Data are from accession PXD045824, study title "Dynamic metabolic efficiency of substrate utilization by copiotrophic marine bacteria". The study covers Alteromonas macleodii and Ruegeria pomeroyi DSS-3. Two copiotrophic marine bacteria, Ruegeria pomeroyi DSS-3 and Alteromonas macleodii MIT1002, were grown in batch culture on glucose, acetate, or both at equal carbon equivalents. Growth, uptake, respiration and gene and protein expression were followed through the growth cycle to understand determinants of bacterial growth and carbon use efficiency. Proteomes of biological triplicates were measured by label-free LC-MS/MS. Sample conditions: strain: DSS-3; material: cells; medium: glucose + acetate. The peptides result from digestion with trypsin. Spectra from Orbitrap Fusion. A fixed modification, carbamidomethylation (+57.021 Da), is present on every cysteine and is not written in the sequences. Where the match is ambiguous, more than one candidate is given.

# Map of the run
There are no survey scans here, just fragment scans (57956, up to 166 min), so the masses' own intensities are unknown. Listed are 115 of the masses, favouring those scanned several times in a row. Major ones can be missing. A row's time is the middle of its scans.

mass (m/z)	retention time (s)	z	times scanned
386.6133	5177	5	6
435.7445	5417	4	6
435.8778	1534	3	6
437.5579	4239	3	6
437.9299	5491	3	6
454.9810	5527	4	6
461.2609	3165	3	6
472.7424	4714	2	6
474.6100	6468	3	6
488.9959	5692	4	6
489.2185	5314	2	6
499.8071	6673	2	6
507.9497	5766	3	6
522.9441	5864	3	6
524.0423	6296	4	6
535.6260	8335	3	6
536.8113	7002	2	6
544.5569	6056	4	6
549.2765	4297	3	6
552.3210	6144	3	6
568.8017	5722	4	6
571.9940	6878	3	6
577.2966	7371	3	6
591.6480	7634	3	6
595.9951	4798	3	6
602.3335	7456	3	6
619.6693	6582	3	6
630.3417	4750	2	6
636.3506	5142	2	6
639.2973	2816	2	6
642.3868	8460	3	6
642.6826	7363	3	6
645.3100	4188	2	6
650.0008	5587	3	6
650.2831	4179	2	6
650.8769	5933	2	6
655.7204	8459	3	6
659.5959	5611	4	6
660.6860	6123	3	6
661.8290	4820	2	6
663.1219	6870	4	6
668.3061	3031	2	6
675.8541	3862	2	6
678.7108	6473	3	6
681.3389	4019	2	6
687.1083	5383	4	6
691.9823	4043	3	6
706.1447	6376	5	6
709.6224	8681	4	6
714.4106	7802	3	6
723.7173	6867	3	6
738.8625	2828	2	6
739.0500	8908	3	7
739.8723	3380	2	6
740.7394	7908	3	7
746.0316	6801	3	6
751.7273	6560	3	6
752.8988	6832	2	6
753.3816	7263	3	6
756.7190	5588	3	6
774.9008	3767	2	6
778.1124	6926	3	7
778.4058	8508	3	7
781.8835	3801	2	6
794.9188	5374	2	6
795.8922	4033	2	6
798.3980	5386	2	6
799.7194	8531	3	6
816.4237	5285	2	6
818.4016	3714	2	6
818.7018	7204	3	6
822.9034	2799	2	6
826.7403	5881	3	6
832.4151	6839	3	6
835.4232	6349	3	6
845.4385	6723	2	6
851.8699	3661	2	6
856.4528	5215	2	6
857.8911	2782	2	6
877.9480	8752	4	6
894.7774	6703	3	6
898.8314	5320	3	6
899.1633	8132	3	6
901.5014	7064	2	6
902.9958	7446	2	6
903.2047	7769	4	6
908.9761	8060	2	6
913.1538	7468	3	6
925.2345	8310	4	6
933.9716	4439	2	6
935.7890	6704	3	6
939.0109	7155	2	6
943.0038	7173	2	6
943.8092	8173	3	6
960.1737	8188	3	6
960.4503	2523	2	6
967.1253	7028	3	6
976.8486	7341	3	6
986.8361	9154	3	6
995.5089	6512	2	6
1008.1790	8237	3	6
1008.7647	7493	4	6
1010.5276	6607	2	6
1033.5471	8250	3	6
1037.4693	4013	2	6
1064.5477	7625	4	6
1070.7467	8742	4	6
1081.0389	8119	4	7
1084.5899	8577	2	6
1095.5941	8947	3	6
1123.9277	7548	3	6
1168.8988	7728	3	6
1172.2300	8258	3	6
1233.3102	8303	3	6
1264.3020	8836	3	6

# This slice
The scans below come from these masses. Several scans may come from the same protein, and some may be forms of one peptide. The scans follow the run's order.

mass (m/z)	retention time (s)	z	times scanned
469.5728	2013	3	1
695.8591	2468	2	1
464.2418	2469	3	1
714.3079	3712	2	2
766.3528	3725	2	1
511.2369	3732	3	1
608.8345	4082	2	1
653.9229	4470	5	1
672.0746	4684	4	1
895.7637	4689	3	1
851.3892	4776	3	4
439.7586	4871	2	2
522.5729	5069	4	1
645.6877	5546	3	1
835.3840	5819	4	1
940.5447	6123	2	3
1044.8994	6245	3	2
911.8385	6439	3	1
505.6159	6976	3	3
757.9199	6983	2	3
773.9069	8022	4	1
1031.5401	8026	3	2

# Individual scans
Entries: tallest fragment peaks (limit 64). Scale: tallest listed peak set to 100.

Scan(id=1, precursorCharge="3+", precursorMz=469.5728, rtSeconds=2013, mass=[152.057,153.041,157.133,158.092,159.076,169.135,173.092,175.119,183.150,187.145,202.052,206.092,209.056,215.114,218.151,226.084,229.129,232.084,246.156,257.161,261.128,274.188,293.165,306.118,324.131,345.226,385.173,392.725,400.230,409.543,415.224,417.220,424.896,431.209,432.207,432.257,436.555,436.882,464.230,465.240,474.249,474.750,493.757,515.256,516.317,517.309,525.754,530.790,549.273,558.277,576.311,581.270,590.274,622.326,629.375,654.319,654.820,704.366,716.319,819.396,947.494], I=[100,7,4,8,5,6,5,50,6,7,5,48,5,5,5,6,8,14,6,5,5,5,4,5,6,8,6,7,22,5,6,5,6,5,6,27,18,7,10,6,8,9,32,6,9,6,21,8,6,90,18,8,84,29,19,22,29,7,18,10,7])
Peak assignments: 175.119: y1, 246.156: y2, 464.230: y4, 525.754: y9 2+, 590.274: y10 2+, 654.319: y11 2+, 158.092: y1-NH3, 229.129: y2-NH3, 400.230: y4-CH4SO, 515.256: y5-CH4SO, 493.757: y9-CH4SO 2+, 558.277: y10-CH4SO 2+, 581.270: y10-H2O 2+, 622.326: y11-CH4SO 2+, 654.820: y11 2+ 13C
Best candidate: VKESDRIDAM[Oxidation]AR, 0.99
Protein: 3-phosphoshikimate 1-carboxyvinyltransferase (aroA, Q5LLK7)
Looks chimeric with: NQTLKDQGSSAVR, charge 3, m/z 468.58; its peaks: 274.188: y2, 345.226: y3, 432.257: y4, 576.311: y6, 704.366: y7, 819.396: y8, 947.494: y9

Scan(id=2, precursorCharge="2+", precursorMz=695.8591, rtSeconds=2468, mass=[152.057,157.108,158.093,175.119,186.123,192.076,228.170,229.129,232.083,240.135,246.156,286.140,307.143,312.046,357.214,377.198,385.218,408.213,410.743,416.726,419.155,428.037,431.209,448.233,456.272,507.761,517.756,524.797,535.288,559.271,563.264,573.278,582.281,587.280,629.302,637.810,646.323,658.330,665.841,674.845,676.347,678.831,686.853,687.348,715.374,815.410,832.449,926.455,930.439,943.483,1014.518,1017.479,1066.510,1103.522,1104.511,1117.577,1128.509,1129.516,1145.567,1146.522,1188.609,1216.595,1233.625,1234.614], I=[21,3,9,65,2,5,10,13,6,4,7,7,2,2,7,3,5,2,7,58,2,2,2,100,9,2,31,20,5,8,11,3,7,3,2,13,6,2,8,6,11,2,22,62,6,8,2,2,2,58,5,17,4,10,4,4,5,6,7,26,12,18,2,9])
Against scan 1, the neutral mass is about 15.99 Da lighter. The peaks in common include scan 1's y1 and y2. Shifted by that mass, divided by the ion's charge: scan 1's y4 to 448.233, y9 2+ to 517.756, y10 2+ to 582.281, y11 2+ to 646.323.
Peak assignments: 175.119: y1, 246.156: y2, 377.198: y3, 448.233: y4, 563.264: y5, 676.347: y6, 832.449: y7, 416.726: y7 2+, 517.756: y9 2+, 582.281: y10 2+, 646.323: y11 2+, 228.170: b2, 357.214: b3, 559.271: b5, 715.374: b6, 943.483: b8, 1014.518: b9, 507.761: b9 2+, 1145.567: b10, 573.278: b10 2+, 1216.595: b11, 157.108: y1-H2O, 158.093: y1-NH3, 229.129: y2-NH3, 431.209: y4-NH3, 658.330: y6-H2O, 815.410: y7-NH3, 408.213: y7-NH3 2+, 930.439: y8-NH3, 1017.479: y9-NH3, 1146.522: y10-NH3, 637.810: y11-NH3 2+, 926.455: b8-NH3, 1188.609: a11, 686.853: prec-H2O 2+, 687.348: prec-NH3 2+, 385.218: internal-DRI
Best candidate: VKESDRIDAMAR, 0.99
Protein: 3-phosphoshikimate 1-carboxyvinyltransferase (aroA, Q5LLK7)

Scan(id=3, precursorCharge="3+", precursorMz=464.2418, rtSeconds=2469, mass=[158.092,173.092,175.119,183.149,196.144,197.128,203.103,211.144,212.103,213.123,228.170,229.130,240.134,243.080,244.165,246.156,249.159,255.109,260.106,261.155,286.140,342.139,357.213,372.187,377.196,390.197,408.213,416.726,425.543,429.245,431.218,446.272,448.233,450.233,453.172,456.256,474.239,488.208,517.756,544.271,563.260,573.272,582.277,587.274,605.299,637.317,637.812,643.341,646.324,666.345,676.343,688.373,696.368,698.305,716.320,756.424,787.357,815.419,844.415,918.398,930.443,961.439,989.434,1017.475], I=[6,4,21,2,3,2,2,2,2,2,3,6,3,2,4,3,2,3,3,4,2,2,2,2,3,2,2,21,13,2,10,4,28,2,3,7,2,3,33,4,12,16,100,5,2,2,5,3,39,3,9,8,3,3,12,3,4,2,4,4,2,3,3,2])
The same neutral mass as scan 2, in a different charge state and at about the same time. Shared peaks include scan 2's y3, y4, y5, y6, y7 2+, y9 2+, y10 2+ and y11 2+.
Peak assignments: 175.119: y1, 246.156: y2, 377.196: y3, 448.233: y4, 563.260: y5, 676.343: y6, 416.726: y7 2+, 474.239: y8 2+, 517.756: y9 2+, 582.277: y10 2+, 646.324: y11 2+, 431.218: y11 3+, 228.170: b2, 357.213: b3, 158.092: y1-NH3, 229.130: y2-NH3, 815.419: y7-NH3, 408.213: y7-NH3 2+, 930.443: y8-NH3, 1017.475: y9-NH3, 573.272: y10-H2O 2+, 637.317: y11-H2O 2+, 637.812: y11-NH3 2+, 211.144: b2-NH3, 456.256: internal-RIDA, 488.208: internal-ESDR
Best candidate: VKESDRIDAMAR, 0.99
Protein: 3-phosphoshikimate 1-carboxyvinyltransferase (aroA, Q5LLK7)

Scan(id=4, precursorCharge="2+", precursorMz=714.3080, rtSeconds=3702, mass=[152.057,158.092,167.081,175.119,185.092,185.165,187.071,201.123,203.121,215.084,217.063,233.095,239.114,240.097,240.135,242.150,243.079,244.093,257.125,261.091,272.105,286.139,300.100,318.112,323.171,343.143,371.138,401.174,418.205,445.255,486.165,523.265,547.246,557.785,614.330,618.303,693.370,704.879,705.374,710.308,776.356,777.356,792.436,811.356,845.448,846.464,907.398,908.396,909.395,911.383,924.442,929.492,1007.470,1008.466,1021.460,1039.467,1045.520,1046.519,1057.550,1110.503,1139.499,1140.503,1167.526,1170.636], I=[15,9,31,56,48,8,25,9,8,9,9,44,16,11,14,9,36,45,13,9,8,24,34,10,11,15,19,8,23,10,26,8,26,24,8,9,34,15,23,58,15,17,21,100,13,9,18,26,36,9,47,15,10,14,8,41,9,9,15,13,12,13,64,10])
Peak assignments: 175.119: y1, 418.205: y3, 547.246: y4, 710.308: y5, 811.356: y6, 924.442: y7, 1039.467: y8, 1110.503: y9, 1167.526: y10, 261.091: b2, 318.112: b3, 158.092: y1-NH3, 401.174: y3-NH3, 1021.460: y8-H2O, 243.079: b2-H2O, 300.100: b3-H2O, 371.138: b4-H2O, 486.165: b5-H2O, 233.095: a2, 187.071: internal-AD, 244.093: internal-EN
Best candidate: EMGADLTYENER, 0.99
Protein: 3-phosphoshikimate 1-carboxyvinyltransferase (aroA, Q5LLK7)

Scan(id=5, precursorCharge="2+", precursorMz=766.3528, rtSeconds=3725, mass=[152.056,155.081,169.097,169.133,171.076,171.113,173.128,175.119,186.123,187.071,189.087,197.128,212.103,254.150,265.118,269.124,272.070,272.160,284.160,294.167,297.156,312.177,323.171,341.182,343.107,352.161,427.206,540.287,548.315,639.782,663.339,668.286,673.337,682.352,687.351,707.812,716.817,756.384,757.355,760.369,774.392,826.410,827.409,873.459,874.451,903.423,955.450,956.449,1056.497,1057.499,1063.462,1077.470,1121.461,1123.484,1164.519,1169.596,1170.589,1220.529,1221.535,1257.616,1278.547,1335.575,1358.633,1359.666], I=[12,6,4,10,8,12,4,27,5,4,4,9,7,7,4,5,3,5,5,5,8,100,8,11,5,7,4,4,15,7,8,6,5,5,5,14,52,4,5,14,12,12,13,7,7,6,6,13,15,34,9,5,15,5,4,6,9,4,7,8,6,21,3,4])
Peak assignments: 175.119: y1, 312.177: y2, 427.206: y3, 540.287: y4, 687.351: y5, 774.392: y6, 903.423: y7, 1063.462: y8, 1164.519: y9, 1221.535: y10, 1278.547: y11, 639.782: y11 2+, 1335.575: y12, 668.286: y12 2+, 716.817: y13 2+, 197.128: b2, 254.150: b3, 1220.529: b12, 294.167: y2-H2O, 756.384: y6-H2O, 707.812: y13-H2O 2+, 169.133: a2, 757.355: prec-H2O 2+, 155.081: internal-PG, 212.103: internal-PGG, 269.124: internal-PGGG
Best candidate: VPGGGTCESFLDHR, 0.99
Protein: 3-phosphoshikimate 1-carboxyvinyltransferase (aroA, Q5LLK7)

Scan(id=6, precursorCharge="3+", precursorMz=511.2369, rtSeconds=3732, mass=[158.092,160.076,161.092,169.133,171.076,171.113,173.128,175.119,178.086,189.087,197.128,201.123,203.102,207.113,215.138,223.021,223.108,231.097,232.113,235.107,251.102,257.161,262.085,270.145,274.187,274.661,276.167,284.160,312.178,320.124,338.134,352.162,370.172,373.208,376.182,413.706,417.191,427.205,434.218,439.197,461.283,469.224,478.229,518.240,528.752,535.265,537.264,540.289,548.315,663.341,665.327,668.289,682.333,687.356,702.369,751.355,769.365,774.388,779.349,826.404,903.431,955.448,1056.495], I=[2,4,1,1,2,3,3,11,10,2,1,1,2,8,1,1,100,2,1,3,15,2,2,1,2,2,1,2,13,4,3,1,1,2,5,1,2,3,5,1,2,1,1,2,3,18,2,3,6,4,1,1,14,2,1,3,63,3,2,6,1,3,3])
The same neutral mass as scan 5, at another charge and at about the same time. Shared peaks include that scan's y1, y2, y3, y4, y5, y6, y7 and y12 2+.
Peak assignments: 175.119: y1, 312.178: y2, 427.205: y3, 540.289: y4, 687.356: y5, 774.388: y6, 903.431: y7, 668.289: y12 2+, 197.128: b2, 158.092: y1-NH3, 169.133: a2
Best candidate: VPGGGTCESFLDHR, 0.90
Protein: 3-phosphoshikimate 1-carboxyvinyltransferase (aroA, Q5LLK7)

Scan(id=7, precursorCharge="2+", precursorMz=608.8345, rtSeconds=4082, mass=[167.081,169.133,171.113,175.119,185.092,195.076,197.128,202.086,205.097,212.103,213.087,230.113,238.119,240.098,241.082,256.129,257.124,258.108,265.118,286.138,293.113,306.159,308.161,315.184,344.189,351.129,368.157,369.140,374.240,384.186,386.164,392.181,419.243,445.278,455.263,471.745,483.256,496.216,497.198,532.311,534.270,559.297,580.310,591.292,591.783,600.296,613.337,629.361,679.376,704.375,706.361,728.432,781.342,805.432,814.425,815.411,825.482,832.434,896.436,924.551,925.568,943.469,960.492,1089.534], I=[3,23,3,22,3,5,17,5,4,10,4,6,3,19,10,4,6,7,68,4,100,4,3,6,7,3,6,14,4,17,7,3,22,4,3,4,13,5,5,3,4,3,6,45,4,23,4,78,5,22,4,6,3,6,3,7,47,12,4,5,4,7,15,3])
Peak assignments: 374.240: y3, 445.278: y4, 532.311: y5, 629.361: y6, 315.184: y6 2+, 728.432: y7, 825.482: y8, 924.551: y9, 293.113: b2, 392.181: b3, 265.118: a2, 167.081: internal-PS-H2O, 169.133: internal-VP-CO, 185.092: internal-PS, 197.128: internal-VP, 238.119: internal-PSA-H2O, 256.129: internal-PSA, 384.186: internal-PSAQ, 483.256: internal-PSAQV, 580.310: internal-PVPSAQ
Best candidate: YEVPVPSAQVK, 0.99
Protein: 3-phosphoshikimate 1-carboxyvinyltransferase (aroA, Q5LLK7)
Looks chimeric with: QEQQIGDLMR, charge 2, m/z 609.30; its peaks: 175.119: y1, 258.108: b2, 306.159: y2, 386.164: b3, 419.243: y3, 534.270: y4, 591.292: y5, 704.375: y6, 832.434: y7, 960.492: y8, 1089.534: y9

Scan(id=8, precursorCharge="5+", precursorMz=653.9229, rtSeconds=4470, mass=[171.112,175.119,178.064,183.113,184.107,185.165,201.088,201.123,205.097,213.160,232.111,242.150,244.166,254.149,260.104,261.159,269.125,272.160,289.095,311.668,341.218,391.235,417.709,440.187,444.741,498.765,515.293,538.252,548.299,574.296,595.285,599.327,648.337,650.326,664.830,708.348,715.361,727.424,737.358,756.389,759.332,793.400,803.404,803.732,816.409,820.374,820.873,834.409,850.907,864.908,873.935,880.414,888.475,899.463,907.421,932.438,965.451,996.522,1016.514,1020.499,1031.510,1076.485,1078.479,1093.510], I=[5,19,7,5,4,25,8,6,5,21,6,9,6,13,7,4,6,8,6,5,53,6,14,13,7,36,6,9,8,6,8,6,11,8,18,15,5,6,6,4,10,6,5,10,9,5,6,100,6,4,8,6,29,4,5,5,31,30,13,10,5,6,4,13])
Peak assignments: 175.119: y1, 599.327: y5, 727.424: y6, 899.463: y8, 996.522: y9, 498.765: y9 2+, 548.299: y10 2+, 648.337: y12 2+, 440.187: b5, 269.125: b6 2+, 650.326: b7, 759.332: b15 2+, 254.149: internal-VPG
Best candidate: SGHGTPIPMTSHPCGPLSGVAEVPGDKSISHR, 0.90
Protein: 3-phosphoshikimate 1-carboxyvinyltransferase (aroA, Q5LLK7)

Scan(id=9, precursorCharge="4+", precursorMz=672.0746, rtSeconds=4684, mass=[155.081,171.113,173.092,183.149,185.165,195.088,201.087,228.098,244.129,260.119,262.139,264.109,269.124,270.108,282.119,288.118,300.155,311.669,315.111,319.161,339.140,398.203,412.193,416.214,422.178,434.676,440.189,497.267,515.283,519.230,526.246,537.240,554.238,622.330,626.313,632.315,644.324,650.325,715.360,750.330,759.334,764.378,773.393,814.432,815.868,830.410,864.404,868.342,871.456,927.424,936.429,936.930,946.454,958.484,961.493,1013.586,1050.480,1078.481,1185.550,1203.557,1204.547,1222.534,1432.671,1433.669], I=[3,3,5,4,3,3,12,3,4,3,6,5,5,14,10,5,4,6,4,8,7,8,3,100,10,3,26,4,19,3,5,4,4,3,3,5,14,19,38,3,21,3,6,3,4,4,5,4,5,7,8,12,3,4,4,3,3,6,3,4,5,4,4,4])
Compared with scan 8, this peptide measures about 580.31 Da lighter. Shared peaks include that scan's b5, b6 2+, b7 and b15 2+. Moved by the same mass: scan 8's y8 to 319.161 (y3 here), y9 to 416.214 (y4 here).
Peak assignments: 262.139: y2, 319.161: y3, 416.214: y4, 515.283: y5, 644.324: y6, 715.360: y7, 814.432: y8, 871.456: y9, 958.484: y10, 282.119: b3, 339.140: b4, 440.189: b5, 537.240: b6, 269.124: b6 2+, 650.325: b7, 1203.557: b12, 759.334: b15 2+, 864.404: b17 2+, 936.429: b19 2+, 244.129: y2-H2O, 398.203: y4-H2O, 497.267: y5-H2O, 626.313: y6-H2O, 264.109: b3-H2O, 422.178: b5-H2O, 519.230: b6-H2O, 260.119: b6-H2O 2+, 632.315: b7-H2O, 1185.550: b12-H2O, 750.330: b15-H2O 2+, 927.424: b19-H2O 2+, 412.193: a5, 622.330: a7, 155.081: internal-GP, 171.113: internal-VA, 173.092: internal-AE-CO, 195.088: internal-GH, 201.087: internal-AE, 270.108: internal-PGD, 300.155: internal-VAE, 315.111: internal-PCG, 554.238: internal-PMTSH, 936.930: b19 2+ 13C
Best candidate: SGHGTPIPMTSHPCGPLSGVAEVPGDK, 0.99
Protein: 3-phosphoshikimate 1-carboxyvinyltransferase (aroA, Q5LLK7)

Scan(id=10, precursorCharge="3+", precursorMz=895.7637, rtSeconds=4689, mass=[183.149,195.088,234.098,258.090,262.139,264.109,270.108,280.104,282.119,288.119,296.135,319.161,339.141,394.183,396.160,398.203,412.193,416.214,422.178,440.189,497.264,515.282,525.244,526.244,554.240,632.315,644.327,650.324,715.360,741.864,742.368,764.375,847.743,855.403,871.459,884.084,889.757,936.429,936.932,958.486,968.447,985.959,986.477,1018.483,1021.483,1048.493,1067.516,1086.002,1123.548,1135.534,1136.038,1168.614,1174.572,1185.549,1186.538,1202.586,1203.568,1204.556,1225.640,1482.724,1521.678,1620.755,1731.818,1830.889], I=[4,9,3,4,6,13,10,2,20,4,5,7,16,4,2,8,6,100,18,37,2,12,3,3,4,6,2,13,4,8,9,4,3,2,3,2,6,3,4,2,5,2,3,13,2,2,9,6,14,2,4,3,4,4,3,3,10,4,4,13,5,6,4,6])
The same neutral mass as scan 9, at another charge and at about the same time. The peaks in common include that scan's y2, y3, y4, y5, y6, y7, y9 and y10.
Peak assignments: 262.139: y2, 319.161: y3, 416.214: y4, 515.282: y5, 644.327: y6, 715.360: y7, 871.459: y9, 958.486: y10, 1168.614: y12, 1225.640: y13, 1482.724: y15, 741.864: y15 2+, 1018.483: y20 2+, 1123.548: y22 2+, 1202.586: y24 2+, 847.743: y25 3+, 282.119: b3, 339.141: b4, 440.189: b5, 650.324: b7, 936.429: b19 2+, 985.959: b20 2+, 1021.483: b21 2+, 1086.002: b22 2+, 1135.534: b23 2+, 398.203: y4-H2O, 264.109: b3-H2O, 422.178: b5-H2O, 632.315: b7-H2O, 1048.493: b11-H2O, 1185.549: b12-H2O, 855.403: b17-H2O 2+, 412.193: a5, 889.757: prec-H2O 3+, 195.088: internal-GH, 258.090: internal-PC, 270.108: internal-PGD, 296.135: internal-HGT, 554.240: internal-PMTSH, 742.368: y15 2+ 13C, 936.932: b19 2+ 13C, 1136.038: b23 2+ 13C
Best candidate: SGHGTPIPMTSHPCGPLSGVAEVPGDK, 0.99
Protein: 3-phosphoshikimate 1-carboxyvinyltransferase (aroA, Q5LLK7)

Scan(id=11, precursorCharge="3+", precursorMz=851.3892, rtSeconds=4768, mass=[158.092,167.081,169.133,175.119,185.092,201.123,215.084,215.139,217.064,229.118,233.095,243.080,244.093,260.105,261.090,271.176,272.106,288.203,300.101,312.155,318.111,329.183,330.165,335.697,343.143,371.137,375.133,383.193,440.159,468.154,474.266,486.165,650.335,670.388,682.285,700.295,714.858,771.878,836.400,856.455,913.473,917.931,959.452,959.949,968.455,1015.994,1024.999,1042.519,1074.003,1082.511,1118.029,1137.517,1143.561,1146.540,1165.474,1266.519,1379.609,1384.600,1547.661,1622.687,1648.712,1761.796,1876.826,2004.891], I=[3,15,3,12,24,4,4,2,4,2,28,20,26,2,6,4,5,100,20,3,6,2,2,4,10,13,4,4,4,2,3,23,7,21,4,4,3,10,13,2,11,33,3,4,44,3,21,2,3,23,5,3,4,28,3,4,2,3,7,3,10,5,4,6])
Against scan 4, the neutral mass is about 1124.54 Da heavier. Shared peaks include that scan's b2, b3 and y1.
Peak assignments: 175.119: y1, 288.203: y2, 474.266: y4, 670.388: y6, 335.697: y6 2+, 856.455: y8, 913.473: y9, 1042.519: y10, 1143.561: y11, 650.335: y12 2+, 714.858: y13 2+, 771.878: y14 2+, 836.400: y15 2+, 917.931: y16 2+, 968.455: y17 2+, 1024.999: y18 2+, 1082.511: y19 2+, 1118.029: y20 2+, 1146.540: y21 2+, 261.090: b2, 318.111: b3, 158.092: y1-NH3, 271.176: y2-NH3, 959.452: y17-H2O 2+, 959.949: y17-NH3 2+, 1015.994: y18-H2O 2+, 1074.003: y19-NH3 2+, 243.080: b2-H2O, 300.101: b3-H2O, 371.137: b4-H2O, 486.165: b5-H2O, 700.295: b7-H2O, 233.095: a2, 201.123: internal-DL-CO, 215.139: internal-LT, 229.118: internal-DL, 244.093: internal-EN, 260.105: internal-MGA, 312.155: internal-DLT-H2O, 330.165: internal-DLT, 375.133: internal-MGAD, 383.193: internal-GEPV
Best candidate: EMGADLTYENERTEGGEPVADLR, 0.99
Protein: 3-phosphoshikimate 1-carboxyvinyltransferase (aroA, Q5LLK7)

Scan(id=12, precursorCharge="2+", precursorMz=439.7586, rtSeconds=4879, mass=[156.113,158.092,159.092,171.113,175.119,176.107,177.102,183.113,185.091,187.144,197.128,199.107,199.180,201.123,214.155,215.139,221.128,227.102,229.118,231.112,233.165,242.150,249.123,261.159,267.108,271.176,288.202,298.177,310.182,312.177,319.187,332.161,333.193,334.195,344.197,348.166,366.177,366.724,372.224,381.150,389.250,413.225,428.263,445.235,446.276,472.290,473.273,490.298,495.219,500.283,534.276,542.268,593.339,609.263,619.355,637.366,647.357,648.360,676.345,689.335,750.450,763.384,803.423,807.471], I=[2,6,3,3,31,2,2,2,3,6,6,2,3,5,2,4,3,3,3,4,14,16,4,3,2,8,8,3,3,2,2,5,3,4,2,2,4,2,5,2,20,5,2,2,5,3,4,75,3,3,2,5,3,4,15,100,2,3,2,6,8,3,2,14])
Peak assignments: 175.119: y1, 288.202: y2, 389.250: y3, 490.298: y4, 637.366: y5, 319.187: y5 2+, 750.450: y6, 807.471: y7, 242.150: b3, 158.092: y1-NH3, 271.176: y2-NH3, 372.224: y3-NH3, 472.290: y4-H2O, 473.273: y4-NH3, 619.355: y5-H2O, 310.182: y5-H2O 2+, 366.724: y6-H2O 2+, 214.155: a3, 171.113: internal-GL, 187.144: internal-TL-CO, 197.128: internal-TL-H2O, 215.139: internal-TL, 221.128: internal-FT-CO, 231.112: internal-FT-H2O, 233.165: internal-LF-CO, 249.123: internal-FT, 261.159: internal-LF
Best candidate: AGLFTTLR, 0.99
Protein: 3-phosphoshikimate 1-carboxyvinyltransferase (aroA, Q5LLK7)
Looks chimeric with: DIHENPEILFETHR, charge 4, m/z 438.22; its peaks: 229.118: b2, 312.177: y2, 366.177: b3, 413.225: y3, 495.219: b4, 542.268: y4, 609.263: b5, 689.335: y5

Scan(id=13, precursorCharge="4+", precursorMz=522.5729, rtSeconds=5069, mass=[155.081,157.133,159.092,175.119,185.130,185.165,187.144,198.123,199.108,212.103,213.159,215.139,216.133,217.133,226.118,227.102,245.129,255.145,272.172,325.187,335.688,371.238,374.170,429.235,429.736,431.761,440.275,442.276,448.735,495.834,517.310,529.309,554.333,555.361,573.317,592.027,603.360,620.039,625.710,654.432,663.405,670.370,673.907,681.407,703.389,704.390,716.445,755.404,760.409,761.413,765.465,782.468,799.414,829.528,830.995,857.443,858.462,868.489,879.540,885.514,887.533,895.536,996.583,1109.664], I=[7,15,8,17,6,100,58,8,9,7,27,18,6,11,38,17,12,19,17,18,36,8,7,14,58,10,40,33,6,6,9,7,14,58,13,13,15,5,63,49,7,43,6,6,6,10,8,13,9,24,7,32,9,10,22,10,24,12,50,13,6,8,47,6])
Peak assignments: 175.119: y1, 272.172: y2, 371.238: y3, 442.276: y4, 555.361: y5, 654.432: y6, 879.540: y8, 440.275: y8 2+, 673.907: y12 2+, 830.995: y15 2+, 554.333: y15 3+, 887.533: y16 2+, 592.027: y16 3+, 625.710: y17 3+, 663.405: y18 3+, 213.159: b2, 255.145: y2-NH3, 765.465: y7-NH3, 431.761: y8-NH3 2+, 185.165: a2, 157.133: internal-IA-CO, 185.130: internal-IA, 187.144: internal-IT-CO, 198.123: internal-PQ-CO, 199.108: internal-PE-CO, 215.139: internal-IT, 226.118: internal-PQ, 227.102: internal-PE, 325.187: internal-PQV
Best candidate: VITLTGRPELKPQVIAVPR, 0.99
Protein: 3-phosphoshikimate 1-carboxyvinyltransferase (aroA, Q5LLK7)

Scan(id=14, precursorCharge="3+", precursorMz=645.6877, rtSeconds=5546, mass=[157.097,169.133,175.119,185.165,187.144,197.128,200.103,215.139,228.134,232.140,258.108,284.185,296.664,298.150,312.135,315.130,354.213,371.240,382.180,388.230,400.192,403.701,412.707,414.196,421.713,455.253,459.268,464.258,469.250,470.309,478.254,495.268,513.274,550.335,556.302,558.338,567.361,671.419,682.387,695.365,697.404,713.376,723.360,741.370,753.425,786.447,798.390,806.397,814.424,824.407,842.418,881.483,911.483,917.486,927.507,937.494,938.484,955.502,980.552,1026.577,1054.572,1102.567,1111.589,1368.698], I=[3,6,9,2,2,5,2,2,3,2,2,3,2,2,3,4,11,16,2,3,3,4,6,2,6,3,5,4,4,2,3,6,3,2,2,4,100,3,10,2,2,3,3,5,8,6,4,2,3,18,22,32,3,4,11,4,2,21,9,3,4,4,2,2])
Peak assignments: 175.119: y1, 371.240: y3, 470.309: y4, 567.361: y5, 284.185: y5 2+, 682.387: y6, 753.425: y7, 881.483: y9, 980.552: y10, 400.192: b4, 513.274: b5, 741.370: b7, 842.418: b8, 421.713: b8 2+, 955.502: b9, 478.254: b9 2+, 1054.572: b10, 1111.589: b11, 556.302: b11 2+, 1368.698: b14, 354.213: y3-NH3, 550.335: y5-NH3, 382.180: b4-H2O, 495.268: b5-H2O, 296.664: b6-H2O 2+, 723.360: b7-H2O, 824.407: b8-H2O, 412.707: b8-H2O 2+, 937.494: b9-H2O, 938.484: b9-NH3, 469.250: b9-H2O 2+, 713.376: a7, 814.424: a8, 927.507: a9, 1026.577: a10, 157.097: internal-VG, 169.133: internal-PV-CO, 187.144: internal-TI-CO, 197.128: internal-PV, 200.103: internal-GAA, 215.139: internal-TI, 228.134: internal-VGA, 258.108: internal-AAD, 315.130: internal-GAAD
Best candidate: EGGRLPMTIVGAADPVPVR, 0.99
Protein: 3-phosphoshikimate 1-carboxyvinyltransferase (aroA, Q5LLK7)
Looks chimeric with: GMGGAMDLVAGVGR, charge 2, m/z 645.82; its peaks: 232.140: y2, 388.230: y4, 459.268: y5, 558.338: y6, 671.419: y7, 786.447: y8, 917.486: y9, 1102.567: y12

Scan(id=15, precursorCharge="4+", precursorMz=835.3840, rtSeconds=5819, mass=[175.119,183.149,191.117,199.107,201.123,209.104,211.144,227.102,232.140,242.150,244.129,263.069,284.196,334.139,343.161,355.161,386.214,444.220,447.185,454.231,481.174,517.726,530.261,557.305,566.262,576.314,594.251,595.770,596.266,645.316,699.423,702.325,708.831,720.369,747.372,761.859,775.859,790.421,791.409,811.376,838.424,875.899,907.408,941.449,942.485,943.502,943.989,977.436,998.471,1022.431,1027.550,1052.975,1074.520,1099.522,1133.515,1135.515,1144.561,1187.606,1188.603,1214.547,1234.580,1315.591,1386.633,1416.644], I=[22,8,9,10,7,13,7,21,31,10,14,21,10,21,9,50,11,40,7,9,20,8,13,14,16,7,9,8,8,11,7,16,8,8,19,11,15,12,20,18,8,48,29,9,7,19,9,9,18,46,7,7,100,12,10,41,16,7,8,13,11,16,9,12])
Peak assignments: 175.119: y1, 576.314: y6, 747.372: y8, 907.408: y9, 1022.431: y10, 1135.515: y11, 1234.580: y12, 209.104: b2, 517.726: b10 2+, 1133.515: b11, 595.770: b12 2+, 702.325: b15 2+, 775.859: b16 2+, 811.376: b17 2+, 875.899: b18 2+, 1052.975: b21 2+, 355.161: internal-PEQ, 454.231: internal-PEQV
Best candidate: HADGSWSVHGVGVGGFAEPEQVIDCGNSGTGVR, 0.99
Protein: 3-phosphoshikimate 1-carboxyvinyltransferase (aroA, Q5LLK7)
Looks chimeric with: AFDM[Oxidation]LPADAYLPDGR, charge 2, m/z 834.39; its peaks: 232.140: y2, 334.139: b3, 444.220: y4, 481.174: b4, 557.305: y5, 720.369: y6, 791.409: y7, 1074.520: y10, 1187.606: y11

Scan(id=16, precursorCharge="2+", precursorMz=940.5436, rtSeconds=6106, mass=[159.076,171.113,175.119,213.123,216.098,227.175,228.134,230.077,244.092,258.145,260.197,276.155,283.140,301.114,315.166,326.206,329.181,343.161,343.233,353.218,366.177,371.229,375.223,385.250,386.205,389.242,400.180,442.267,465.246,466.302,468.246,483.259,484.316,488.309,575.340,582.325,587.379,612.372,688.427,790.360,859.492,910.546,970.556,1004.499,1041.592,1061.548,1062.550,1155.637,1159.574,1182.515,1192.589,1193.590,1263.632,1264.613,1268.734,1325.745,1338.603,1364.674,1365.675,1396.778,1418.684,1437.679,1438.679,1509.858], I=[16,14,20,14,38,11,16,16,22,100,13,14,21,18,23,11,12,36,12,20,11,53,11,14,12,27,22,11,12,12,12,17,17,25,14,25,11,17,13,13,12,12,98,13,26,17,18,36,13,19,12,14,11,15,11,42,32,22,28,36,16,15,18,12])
Peak assignments: 276.155: y2, 389.242: y3, 488.309: y4, 587.379: y5, 688.427: y6, 970.556: y9, 1041.592: y10, 1155.637: y11, 1268.734: y12, 1325.745: y13, 1396.778: y14, 1509.858: y15, 159.076: b2, 258.145: b3, 371.229: b4, 484.316: b5, 612.372: b7, 910.546: b10, 353.218: b4-H2O, 466.302: b5-H2O, 343.233: a4, 227.175: internal-LL, 228.134: internal-LN, 283.140: internal-NAP, 329.181: internal-QTV, 386.205: internal-GQTV, 483.259: internal-PGQTV, 582.325: internal-PGQTVV
Best candidate: SAVLLAGLNAPGQTVVIEK, 0.99
Protein: 3-phosphoshikimate 1-carboxyvinyltransferase (aroA, Q5LLK7)
Looks chimeric with: VADNITAMSDGNLTVDLK, charge 2, m/z 938.97; its peaks: 171.113: b2, 260.197: y2, 375.223: y3, 400.180: b4, 575.340: y5, 859.492: y8, 1061.548: y10, 1192.589: y11, 1263.632: y12, 1364.674: y13

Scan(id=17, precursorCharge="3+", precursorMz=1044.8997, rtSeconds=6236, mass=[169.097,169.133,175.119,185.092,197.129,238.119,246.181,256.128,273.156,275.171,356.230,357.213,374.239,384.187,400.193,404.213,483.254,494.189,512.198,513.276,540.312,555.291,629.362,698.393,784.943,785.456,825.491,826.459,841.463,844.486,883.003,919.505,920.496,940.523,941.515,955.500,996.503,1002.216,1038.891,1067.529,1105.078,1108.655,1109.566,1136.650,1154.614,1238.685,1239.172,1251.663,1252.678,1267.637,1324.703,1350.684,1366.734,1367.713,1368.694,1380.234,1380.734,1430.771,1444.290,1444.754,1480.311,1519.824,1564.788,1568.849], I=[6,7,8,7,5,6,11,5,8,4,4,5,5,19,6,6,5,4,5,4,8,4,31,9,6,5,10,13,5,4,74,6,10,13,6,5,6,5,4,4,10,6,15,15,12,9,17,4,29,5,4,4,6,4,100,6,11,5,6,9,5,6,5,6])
Relative to scan 14, the neutral mass is about 1197.64 Da heavier. Shared peaks include scan 14's b4, b5, b9 and b14. Shifted by that mass, divided by the ion's charge: scan 14's y5 2+ to 883.003 (y16 2+ here).
Peak assignments: 246.181: y2, 374.239: y3, 629.362: y6, 825.491: y8, 784.943: y14 2+, 883.003: y16 2+, 940.523: y17 2+, 400.193: b4, 513.276: b5, 955.500: b9, 1368.694: b14, 1105.078: b21 2+, 1154.614: b22 2+, 1252.678: b24 2+, 1380.234: b27 2+, 356.230: y3-H2O, 357.213: y3-NH3, 1350.684: b14-H2O, 1038.891: prec-H2O 3+, 169.133: internal-PV-CO, 185.092: internal-PS, 197.129: internal-PV, 238.119: internal-PSA-H2O, 256.128: internal-PSA, 384.187: internal-PSAQ, 483.254: internal-PSAQV, 1380.734: b27 2+ 13C
Best candidate: EGGRLPMTIVGAADPVPVRYEVPVPSAQVK, 0.90
Protein: 3-phosphoshikimate 1-carboxyvinyltransferase (aroA, Q5LLK7)

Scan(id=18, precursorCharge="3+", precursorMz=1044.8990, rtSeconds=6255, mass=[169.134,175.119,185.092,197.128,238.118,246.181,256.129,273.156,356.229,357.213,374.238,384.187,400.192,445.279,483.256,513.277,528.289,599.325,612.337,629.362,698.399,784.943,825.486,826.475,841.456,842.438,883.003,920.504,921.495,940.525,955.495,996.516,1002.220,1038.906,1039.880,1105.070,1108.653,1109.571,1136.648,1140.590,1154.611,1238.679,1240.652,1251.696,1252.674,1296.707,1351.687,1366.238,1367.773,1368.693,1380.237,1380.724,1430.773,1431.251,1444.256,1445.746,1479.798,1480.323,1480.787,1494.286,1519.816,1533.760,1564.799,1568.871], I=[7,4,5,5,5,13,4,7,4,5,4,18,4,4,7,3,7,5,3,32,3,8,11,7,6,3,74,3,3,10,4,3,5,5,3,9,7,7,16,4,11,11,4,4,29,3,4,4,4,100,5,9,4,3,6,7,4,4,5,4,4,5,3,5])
Same precursor as scan 17 and at about the same time. Recurring here: scan 17's b27 2+, y2, y3, y6, y8, y14 2+, y16 2+ and y17 2+.
Peak assignments: 246.181: y2, 374.238: y3, 445.279: y4, 629.362: y6, 825.486: y8, 1568.871: y14, 784.943: y14 2+, 883.003: y16 2+, 940.525: y17 2+, 400.192: b4, 513.277: b5, 955.495: b9, 1368.693: b14, 1564.799: b16, 1105.070: b21 2+, 1154.611: b22 2+, 1252.674: b24 2+, 1380.237: b27 2+, 1444.256: b28 2+, 356.229: y3-H2O, 357.213: y3-NH3, 612.337: y6-NH3, 1351.687: b14-NH3, 1038.906: prec-H2O 3+, 169.134: internal-PV-CO, 185.092: internal-PS, 197.128: internal-PV, 238.118: internal-PSA-H2O, 256.129: internal-PSA, 384.187: internal-PSAQ, 483.256: internal-PSAQV, 599.325: internal-PMTIVG
Best candidate: EGGRLPMTIVGAADPVPVRYEVPVPSAQVK, 0.90
Protein: 3-phosphoshikimate 1-carboxyvinyltransferase (aroA, Q5LLK7)

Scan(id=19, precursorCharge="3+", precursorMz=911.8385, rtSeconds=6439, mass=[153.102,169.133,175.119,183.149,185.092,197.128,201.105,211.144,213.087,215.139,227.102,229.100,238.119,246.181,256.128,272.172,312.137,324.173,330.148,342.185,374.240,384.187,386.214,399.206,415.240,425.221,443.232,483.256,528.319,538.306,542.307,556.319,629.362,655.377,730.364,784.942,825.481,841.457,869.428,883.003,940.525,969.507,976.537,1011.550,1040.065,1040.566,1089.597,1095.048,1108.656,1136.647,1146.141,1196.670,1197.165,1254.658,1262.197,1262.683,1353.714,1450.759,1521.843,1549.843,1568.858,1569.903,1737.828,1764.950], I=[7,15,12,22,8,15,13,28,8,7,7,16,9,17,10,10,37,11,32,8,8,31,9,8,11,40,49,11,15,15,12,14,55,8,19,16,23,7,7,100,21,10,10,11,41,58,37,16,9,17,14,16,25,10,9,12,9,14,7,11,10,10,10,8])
Compared with scan 18, the neutral mass is about 399.18 Da lighter. The peaks in common include that scan's y2, y3, y6, y8, y14 2+, y16 2+ and y17 2+. Shifted by that mass: that scan's b9 to 556.319 (b5 here), b14 to 969.507 (b10 here).
Peak assignments: 246.181: y2, 374.240: y3, 629.362: y6, 825.481: y8, 784.942: y14 2+, 883.003: y16 2+, 940.525: y17 2+, 1011.550: y19 2+, 1040.065: y20 2+, 1089.597: y21 2+, 1146.141: y22 2+, 1196.670: y23 2+, 1262.197: y24 2+, 211.144: b2, 342.185: b3, 443.232: b4, 556.319: b5, 655.377: b6, 969.507: b10, 1262.683: b13, 324.173: b3-H2O, 425.221: b4-H2O, 538.306: b5-H2O, 183.149: a2, 415.240: a4, 528.319: a5, 169.133: internal-PV-CO, 185.092: internal-PS, 197.128: internal-PV, 201.105: internal-PM-CO, 213.087: internal-DP, 215.139: internal-TI, 229.100: internal-PM, 238.119: internal-PSA-H2O, 256.128: internal-PSA, 312.137: internal-PMT-H2O, 330.148: internal-PMT, 384.187: internal-PSAQ, 483.256: internal-PSAQV, 1040.566: y20 2+ 13C, 1197.165: y23 2+ 13C
Best candidate: LPMTIVGAADPVPVRYEVPVPSAQVK, 0.99
Protein: 3-phosphoshikimate 1-carboxyvinyltransferase (aroA, Q5LLK7)

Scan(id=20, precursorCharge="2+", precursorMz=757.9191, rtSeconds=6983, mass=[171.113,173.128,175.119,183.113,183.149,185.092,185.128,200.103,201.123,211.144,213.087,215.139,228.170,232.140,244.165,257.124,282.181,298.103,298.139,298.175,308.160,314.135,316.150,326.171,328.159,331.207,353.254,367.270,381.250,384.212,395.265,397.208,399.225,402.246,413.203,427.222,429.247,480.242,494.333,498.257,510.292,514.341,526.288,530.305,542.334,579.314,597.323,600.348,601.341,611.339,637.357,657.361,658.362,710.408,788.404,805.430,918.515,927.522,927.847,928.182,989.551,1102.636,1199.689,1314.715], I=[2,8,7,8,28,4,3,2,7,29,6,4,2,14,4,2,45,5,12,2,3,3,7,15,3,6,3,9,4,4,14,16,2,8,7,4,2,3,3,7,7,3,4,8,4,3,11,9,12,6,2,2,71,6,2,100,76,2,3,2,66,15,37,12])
Peak assignments: 175.119: y1, 232.140: y2, 331.207: y3, 402.246: y4, 530.305: y5, 601.341: y6, 658.362: y7, 805.430: y8, 918.515: y9, 989.551: y10, 1102.636: y11, 1199.689: y12, 600.348: y12 2+, 1314.715: y13, 201.123: b2, 316.150: b3, 413.203: b4, 526.288: b5, 597.323: b6, 710.408: b7, 788.404: y8-NH3, 183.113: b2-H2O, 298.139: b3-H2O, 579.314: b6-H2O, 173.128: a2, 171.113: internal-AV, 183.149: internal-PL-CO, 185.092: internal-DP-CO, 185.128: internal-LA, 200.103: internal-AQ, 211.144: internal-PL, 213.087: internal-DP, 257.124: internal-GAQ, 282.181: internal-PLA, 314.135: internal-TDP, 326.171: internal-DPL, 328.159: internal-GAQA, 395.265: internal-PLAL, 397.208: internal-DPLA, 542.334: internal-PLALF
Best candidate: VTDPLALFGAQAVGR, 0.99
Protein: 3-phosphoshikimate 1-carboxyvinyltransferase (aroA, Q5LLK7)

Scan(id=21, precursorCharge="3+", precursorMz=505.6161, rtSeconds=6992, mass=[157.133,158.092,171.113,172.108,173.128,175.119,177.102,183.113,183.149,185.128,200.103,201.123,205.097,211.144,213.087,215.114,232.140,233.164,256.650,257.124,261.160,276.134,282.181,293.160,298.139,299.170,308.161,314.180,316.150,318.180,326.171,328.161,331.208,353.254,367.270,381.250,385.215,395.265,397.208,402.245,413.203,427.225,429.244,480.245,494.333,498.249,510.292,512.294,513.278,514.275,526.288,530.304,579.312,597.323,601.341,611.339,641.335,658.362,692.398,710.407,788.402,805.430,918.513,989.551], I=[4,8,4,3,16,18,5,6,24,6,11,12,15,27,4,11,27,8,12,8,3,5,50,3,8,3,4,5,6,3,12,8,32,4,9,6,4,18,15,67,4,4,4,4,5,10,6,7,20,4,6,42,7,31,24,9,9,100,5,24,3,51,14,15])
The same neutral mass as scan 20, at another charge and at about the same time. Shared peaks include scan 20's y3, y4, y5, y6, y7, y8, y9 and y10.
Peak assignments: 175.119: y1, 232.140: y2, 331.208: y3, 402.245: y4, 530.304: y5, 601.341: y6, 658.362: y7, 805.430: y8, 918.513: y9, 989.551: y10, 201.123: b2, 316.150: b3, 413.203: b4, 526.288: b5, 597.323: b6, 710.407: b7, 158.092: y1-NH3, 215.114: y2-NH3, 314.180: y3-NH3, 385.215: y4-NH3, 513.278: y5-NH3, 641.335: y7-NH3, 788.402: y8-NH3, 183.113: b2-H2O, 298.139: b3-H2O, 579.312: b6-H2O, 692.398: b7-H2O, 173.128: a2, 157.133: internal-LA-CO, 171.113: internal-AV, 172.108: internal-AQ-CO, 177.102: internal-FG-CO, 183.149: internal-PL-CO, 185.128: internal-LA, 200.103: internal-AQ, 205.097: internal-FG, 211.144: internal-PL, 213.087: internal-DP, 233.164: internal-LF-CO, 257.124: internal-GAQ, 261.160: internal-LF, 276.134: internal-FGA, 282.181: internal-PLA, 299.170: internal-QAV, 318.180: internal-LFG, 326.171: internal-DPL, 328.161: internal-GAQA, 395.265: internal-PLAL, 397.208: internal-DPLA
Best candidate: VTDPLALFGAQAVGR, 0.99
Protein: 3-phosphoshikimate 1-carboxyvinyltransferase (aroA, Q5LLK7)

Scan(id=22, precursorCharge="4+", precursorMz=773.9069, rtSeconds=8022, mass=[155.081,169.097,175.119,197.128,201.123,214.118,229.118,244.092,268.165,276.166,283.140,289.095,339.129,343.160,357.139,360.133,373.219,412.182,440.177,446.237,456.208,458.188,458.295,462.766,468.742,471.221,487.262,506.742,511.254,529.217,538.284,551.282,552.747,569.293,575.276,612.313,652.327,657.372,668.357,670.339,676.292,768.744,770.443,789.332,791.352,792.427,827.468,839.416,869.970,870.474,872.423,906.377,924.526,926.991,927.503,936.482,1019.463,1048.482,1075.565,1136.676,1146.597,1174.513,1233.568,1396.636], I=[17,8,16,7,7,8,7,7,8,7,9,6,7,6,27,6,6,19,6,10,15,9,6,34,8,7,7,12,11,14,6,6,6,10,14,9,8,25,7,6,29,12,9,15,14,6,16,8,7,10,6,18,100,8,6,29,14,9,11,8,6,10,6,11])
Peak assignments: 175.119: y1, 276.166: y2, 373.219: y3, 487.262: y4, 657.372: y6, 827.468: y8, 924.526: y9, 462.766: y9 2+, 1136.676: y11, 458.188: b5, 676.292: b7, 1174.513: b12, 440.177: b5-H2O, 268.165: internal-PGI, 343.160: internal-PSSA, 357.139: internal-PGSD, 456.208: internal-PGSDV, 569.293: internal-PGSDVL, 612.313: internal-PVCAAL
Best candidate: DPSSAAFPVCAALITPGSDVLVPGIGLNPTR, 0.90
Protein: 3-phosphoshikimate 1-carboxyvinyltransferase (aroA, Q5LLK7)
Looks chimeric with: ATLEMALMGDGVPANEVYDVLDTDEGVDR, charge 4, m/z 774.61; its peaks: 446.237: y4, 575.276: y5, 791.352: y7, 906.377: y8, 1019.463: y9

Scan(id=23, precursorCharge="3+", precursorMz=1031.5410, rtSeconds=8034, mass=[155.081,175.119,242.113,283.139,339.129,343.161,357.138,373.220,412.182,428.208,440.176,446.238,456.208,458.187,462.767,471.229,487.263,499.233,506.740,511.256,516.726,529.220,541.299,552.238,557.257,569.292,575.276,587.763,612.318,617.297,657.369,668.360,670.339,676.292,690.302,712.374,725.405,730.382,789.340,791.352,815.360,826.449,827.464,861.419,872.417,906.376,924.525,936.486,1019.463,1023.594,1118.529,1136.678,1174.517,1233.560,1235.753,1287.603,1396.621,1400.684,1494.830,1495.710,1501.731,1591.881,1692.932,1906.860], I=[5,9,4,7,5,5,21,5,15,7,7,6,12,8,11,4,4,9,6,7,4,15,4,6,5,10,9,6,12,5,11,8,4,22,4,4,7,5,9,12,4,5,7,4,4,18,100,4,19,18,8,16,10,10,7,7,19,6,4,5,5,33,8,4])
Same neutral mass as scan 22, at another charge and at about the same time. Shared peaks include that scan's y1, y3, y4, y6, y8, y9, y9 2+ and y11.
Peak assignments: 175.119: y1, 373.220: y3, 487.263: y4, 657.369: y6, 827.464: y8, 924.525: y9, 462.767: y9 2+, 1023.594: y10, 1136.678: y11, 1235.753: y12, 1494.830: y15, 1591.881: y16, 1692.932: y17, 458.187: b5, 529.220: b6, 676.292: b7, 872.417: b9, 1174.517: b12, 1287.603: b13, 1400.684: b14, 1501.731: b15, 440.176: b5-H2O, 155.081: internal-PG, 242.113: internal-PGS, 343.161: internal-PSSA, 357.138: internal-PGSD, 456.208: internal-PGSDV, 499.233: internal-PVCAA, 569.292: internal-PGSDVL, 612.318: internal-PVCAAL
Best candidate: DPSSAAFPVCAALITPGSDVLVPGIGLNPTR, 0.99
Protein: 3-phosphoshikimate 1-carboxyvinyltransferase (aroA, Q5LLK7)
Looks chimeric with: ATLEMALMGDGVPANEVYDVLDTDEGVDR, charge 3, m/z 1032.48; its peaks: 446.238: y4, 575.276: y5, 617.297: b6, 690.302: y6, 730.382: b7, 791.352: y7, 861.419: b8, 906.376: y8, 1019.463: y9, 1118.529: y10, 1233.560: y11, 1396.621: y12, 1906.860: y17

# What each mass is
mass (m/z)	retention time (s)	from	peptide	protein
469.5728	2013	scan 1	VKESDRIDAM[Oxidation]AR	aroA
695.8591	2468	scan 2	VKESDRIDAMAR	aroA
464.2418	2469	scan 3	VKESDRIDAMAR	aroA
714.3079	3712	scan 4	EMGADLTYENER	aroA
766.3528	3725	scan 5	VPGGGTCESFLDHR	aroA
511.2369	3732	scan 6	VPGGGTCESFLDHR	aroA
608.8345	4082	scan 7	YEVPVPSAQVK	aroA
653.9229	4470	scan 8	SGHGTPIPMTSHPCGPLSGVAEVPGDKSISHR	aroA
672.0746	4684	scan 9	SGHGTPIPMTSHPCGPLSGVAEVPGDK	aroA
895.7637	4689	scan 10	SGHGTPIPMTSHPCGPLSGVAEVPGDK	aroA
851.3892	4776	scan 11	EMGADLTYENERTEGGEPVADLR	aroA
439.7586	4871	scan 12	AGLFTTLR	aroA
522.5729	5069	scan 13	VITLTGRPELKPQVIAVPR	aroA
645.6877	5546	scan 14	EGGRLPMTIVGAADPVPVR	aroA
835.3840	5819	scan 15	HADGSWSVHGVGVGGFAEPEQVIDCGNSGTGVR	aroA
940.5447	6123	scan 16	SAVLLAGLNAPGQTVVIEK	aroA
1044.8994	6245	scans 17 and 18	EGGRLPMTIVGAADPVPVRYEVPVPSAQVK	aroA
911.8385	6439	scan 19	LPMTIVGAADPVPVRYEVPVPSAQVK	aroA
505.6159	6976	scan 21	VTDPLALFGAQAVGR	aroA
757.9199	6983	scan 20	VTDPLALFGAQAVGR	aroA
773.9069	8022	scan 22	DPSSAAFPVCAALITPGSDVLVPGIGLNPTR	aroA
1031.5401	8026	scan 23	DPSSAAFPVCAALITPGSDVLVPGIGLNPTR	aroA

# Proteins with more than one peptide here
- Scans 1, 2, 3, 4, 5, 6, 7, 8, 9, 10, 11, 12, 13, 14, 15, 16, 17, 18, 19, 20, 21, 22 and 23: 16 peptides of 3-phosphoshikimate 1-carboxyvinyltransferase (aroA, Q5LLK7). These scans cover residues 2-33, 73-105, 134-197, 225-305, 353-364 and 390-403 of its 448 residues.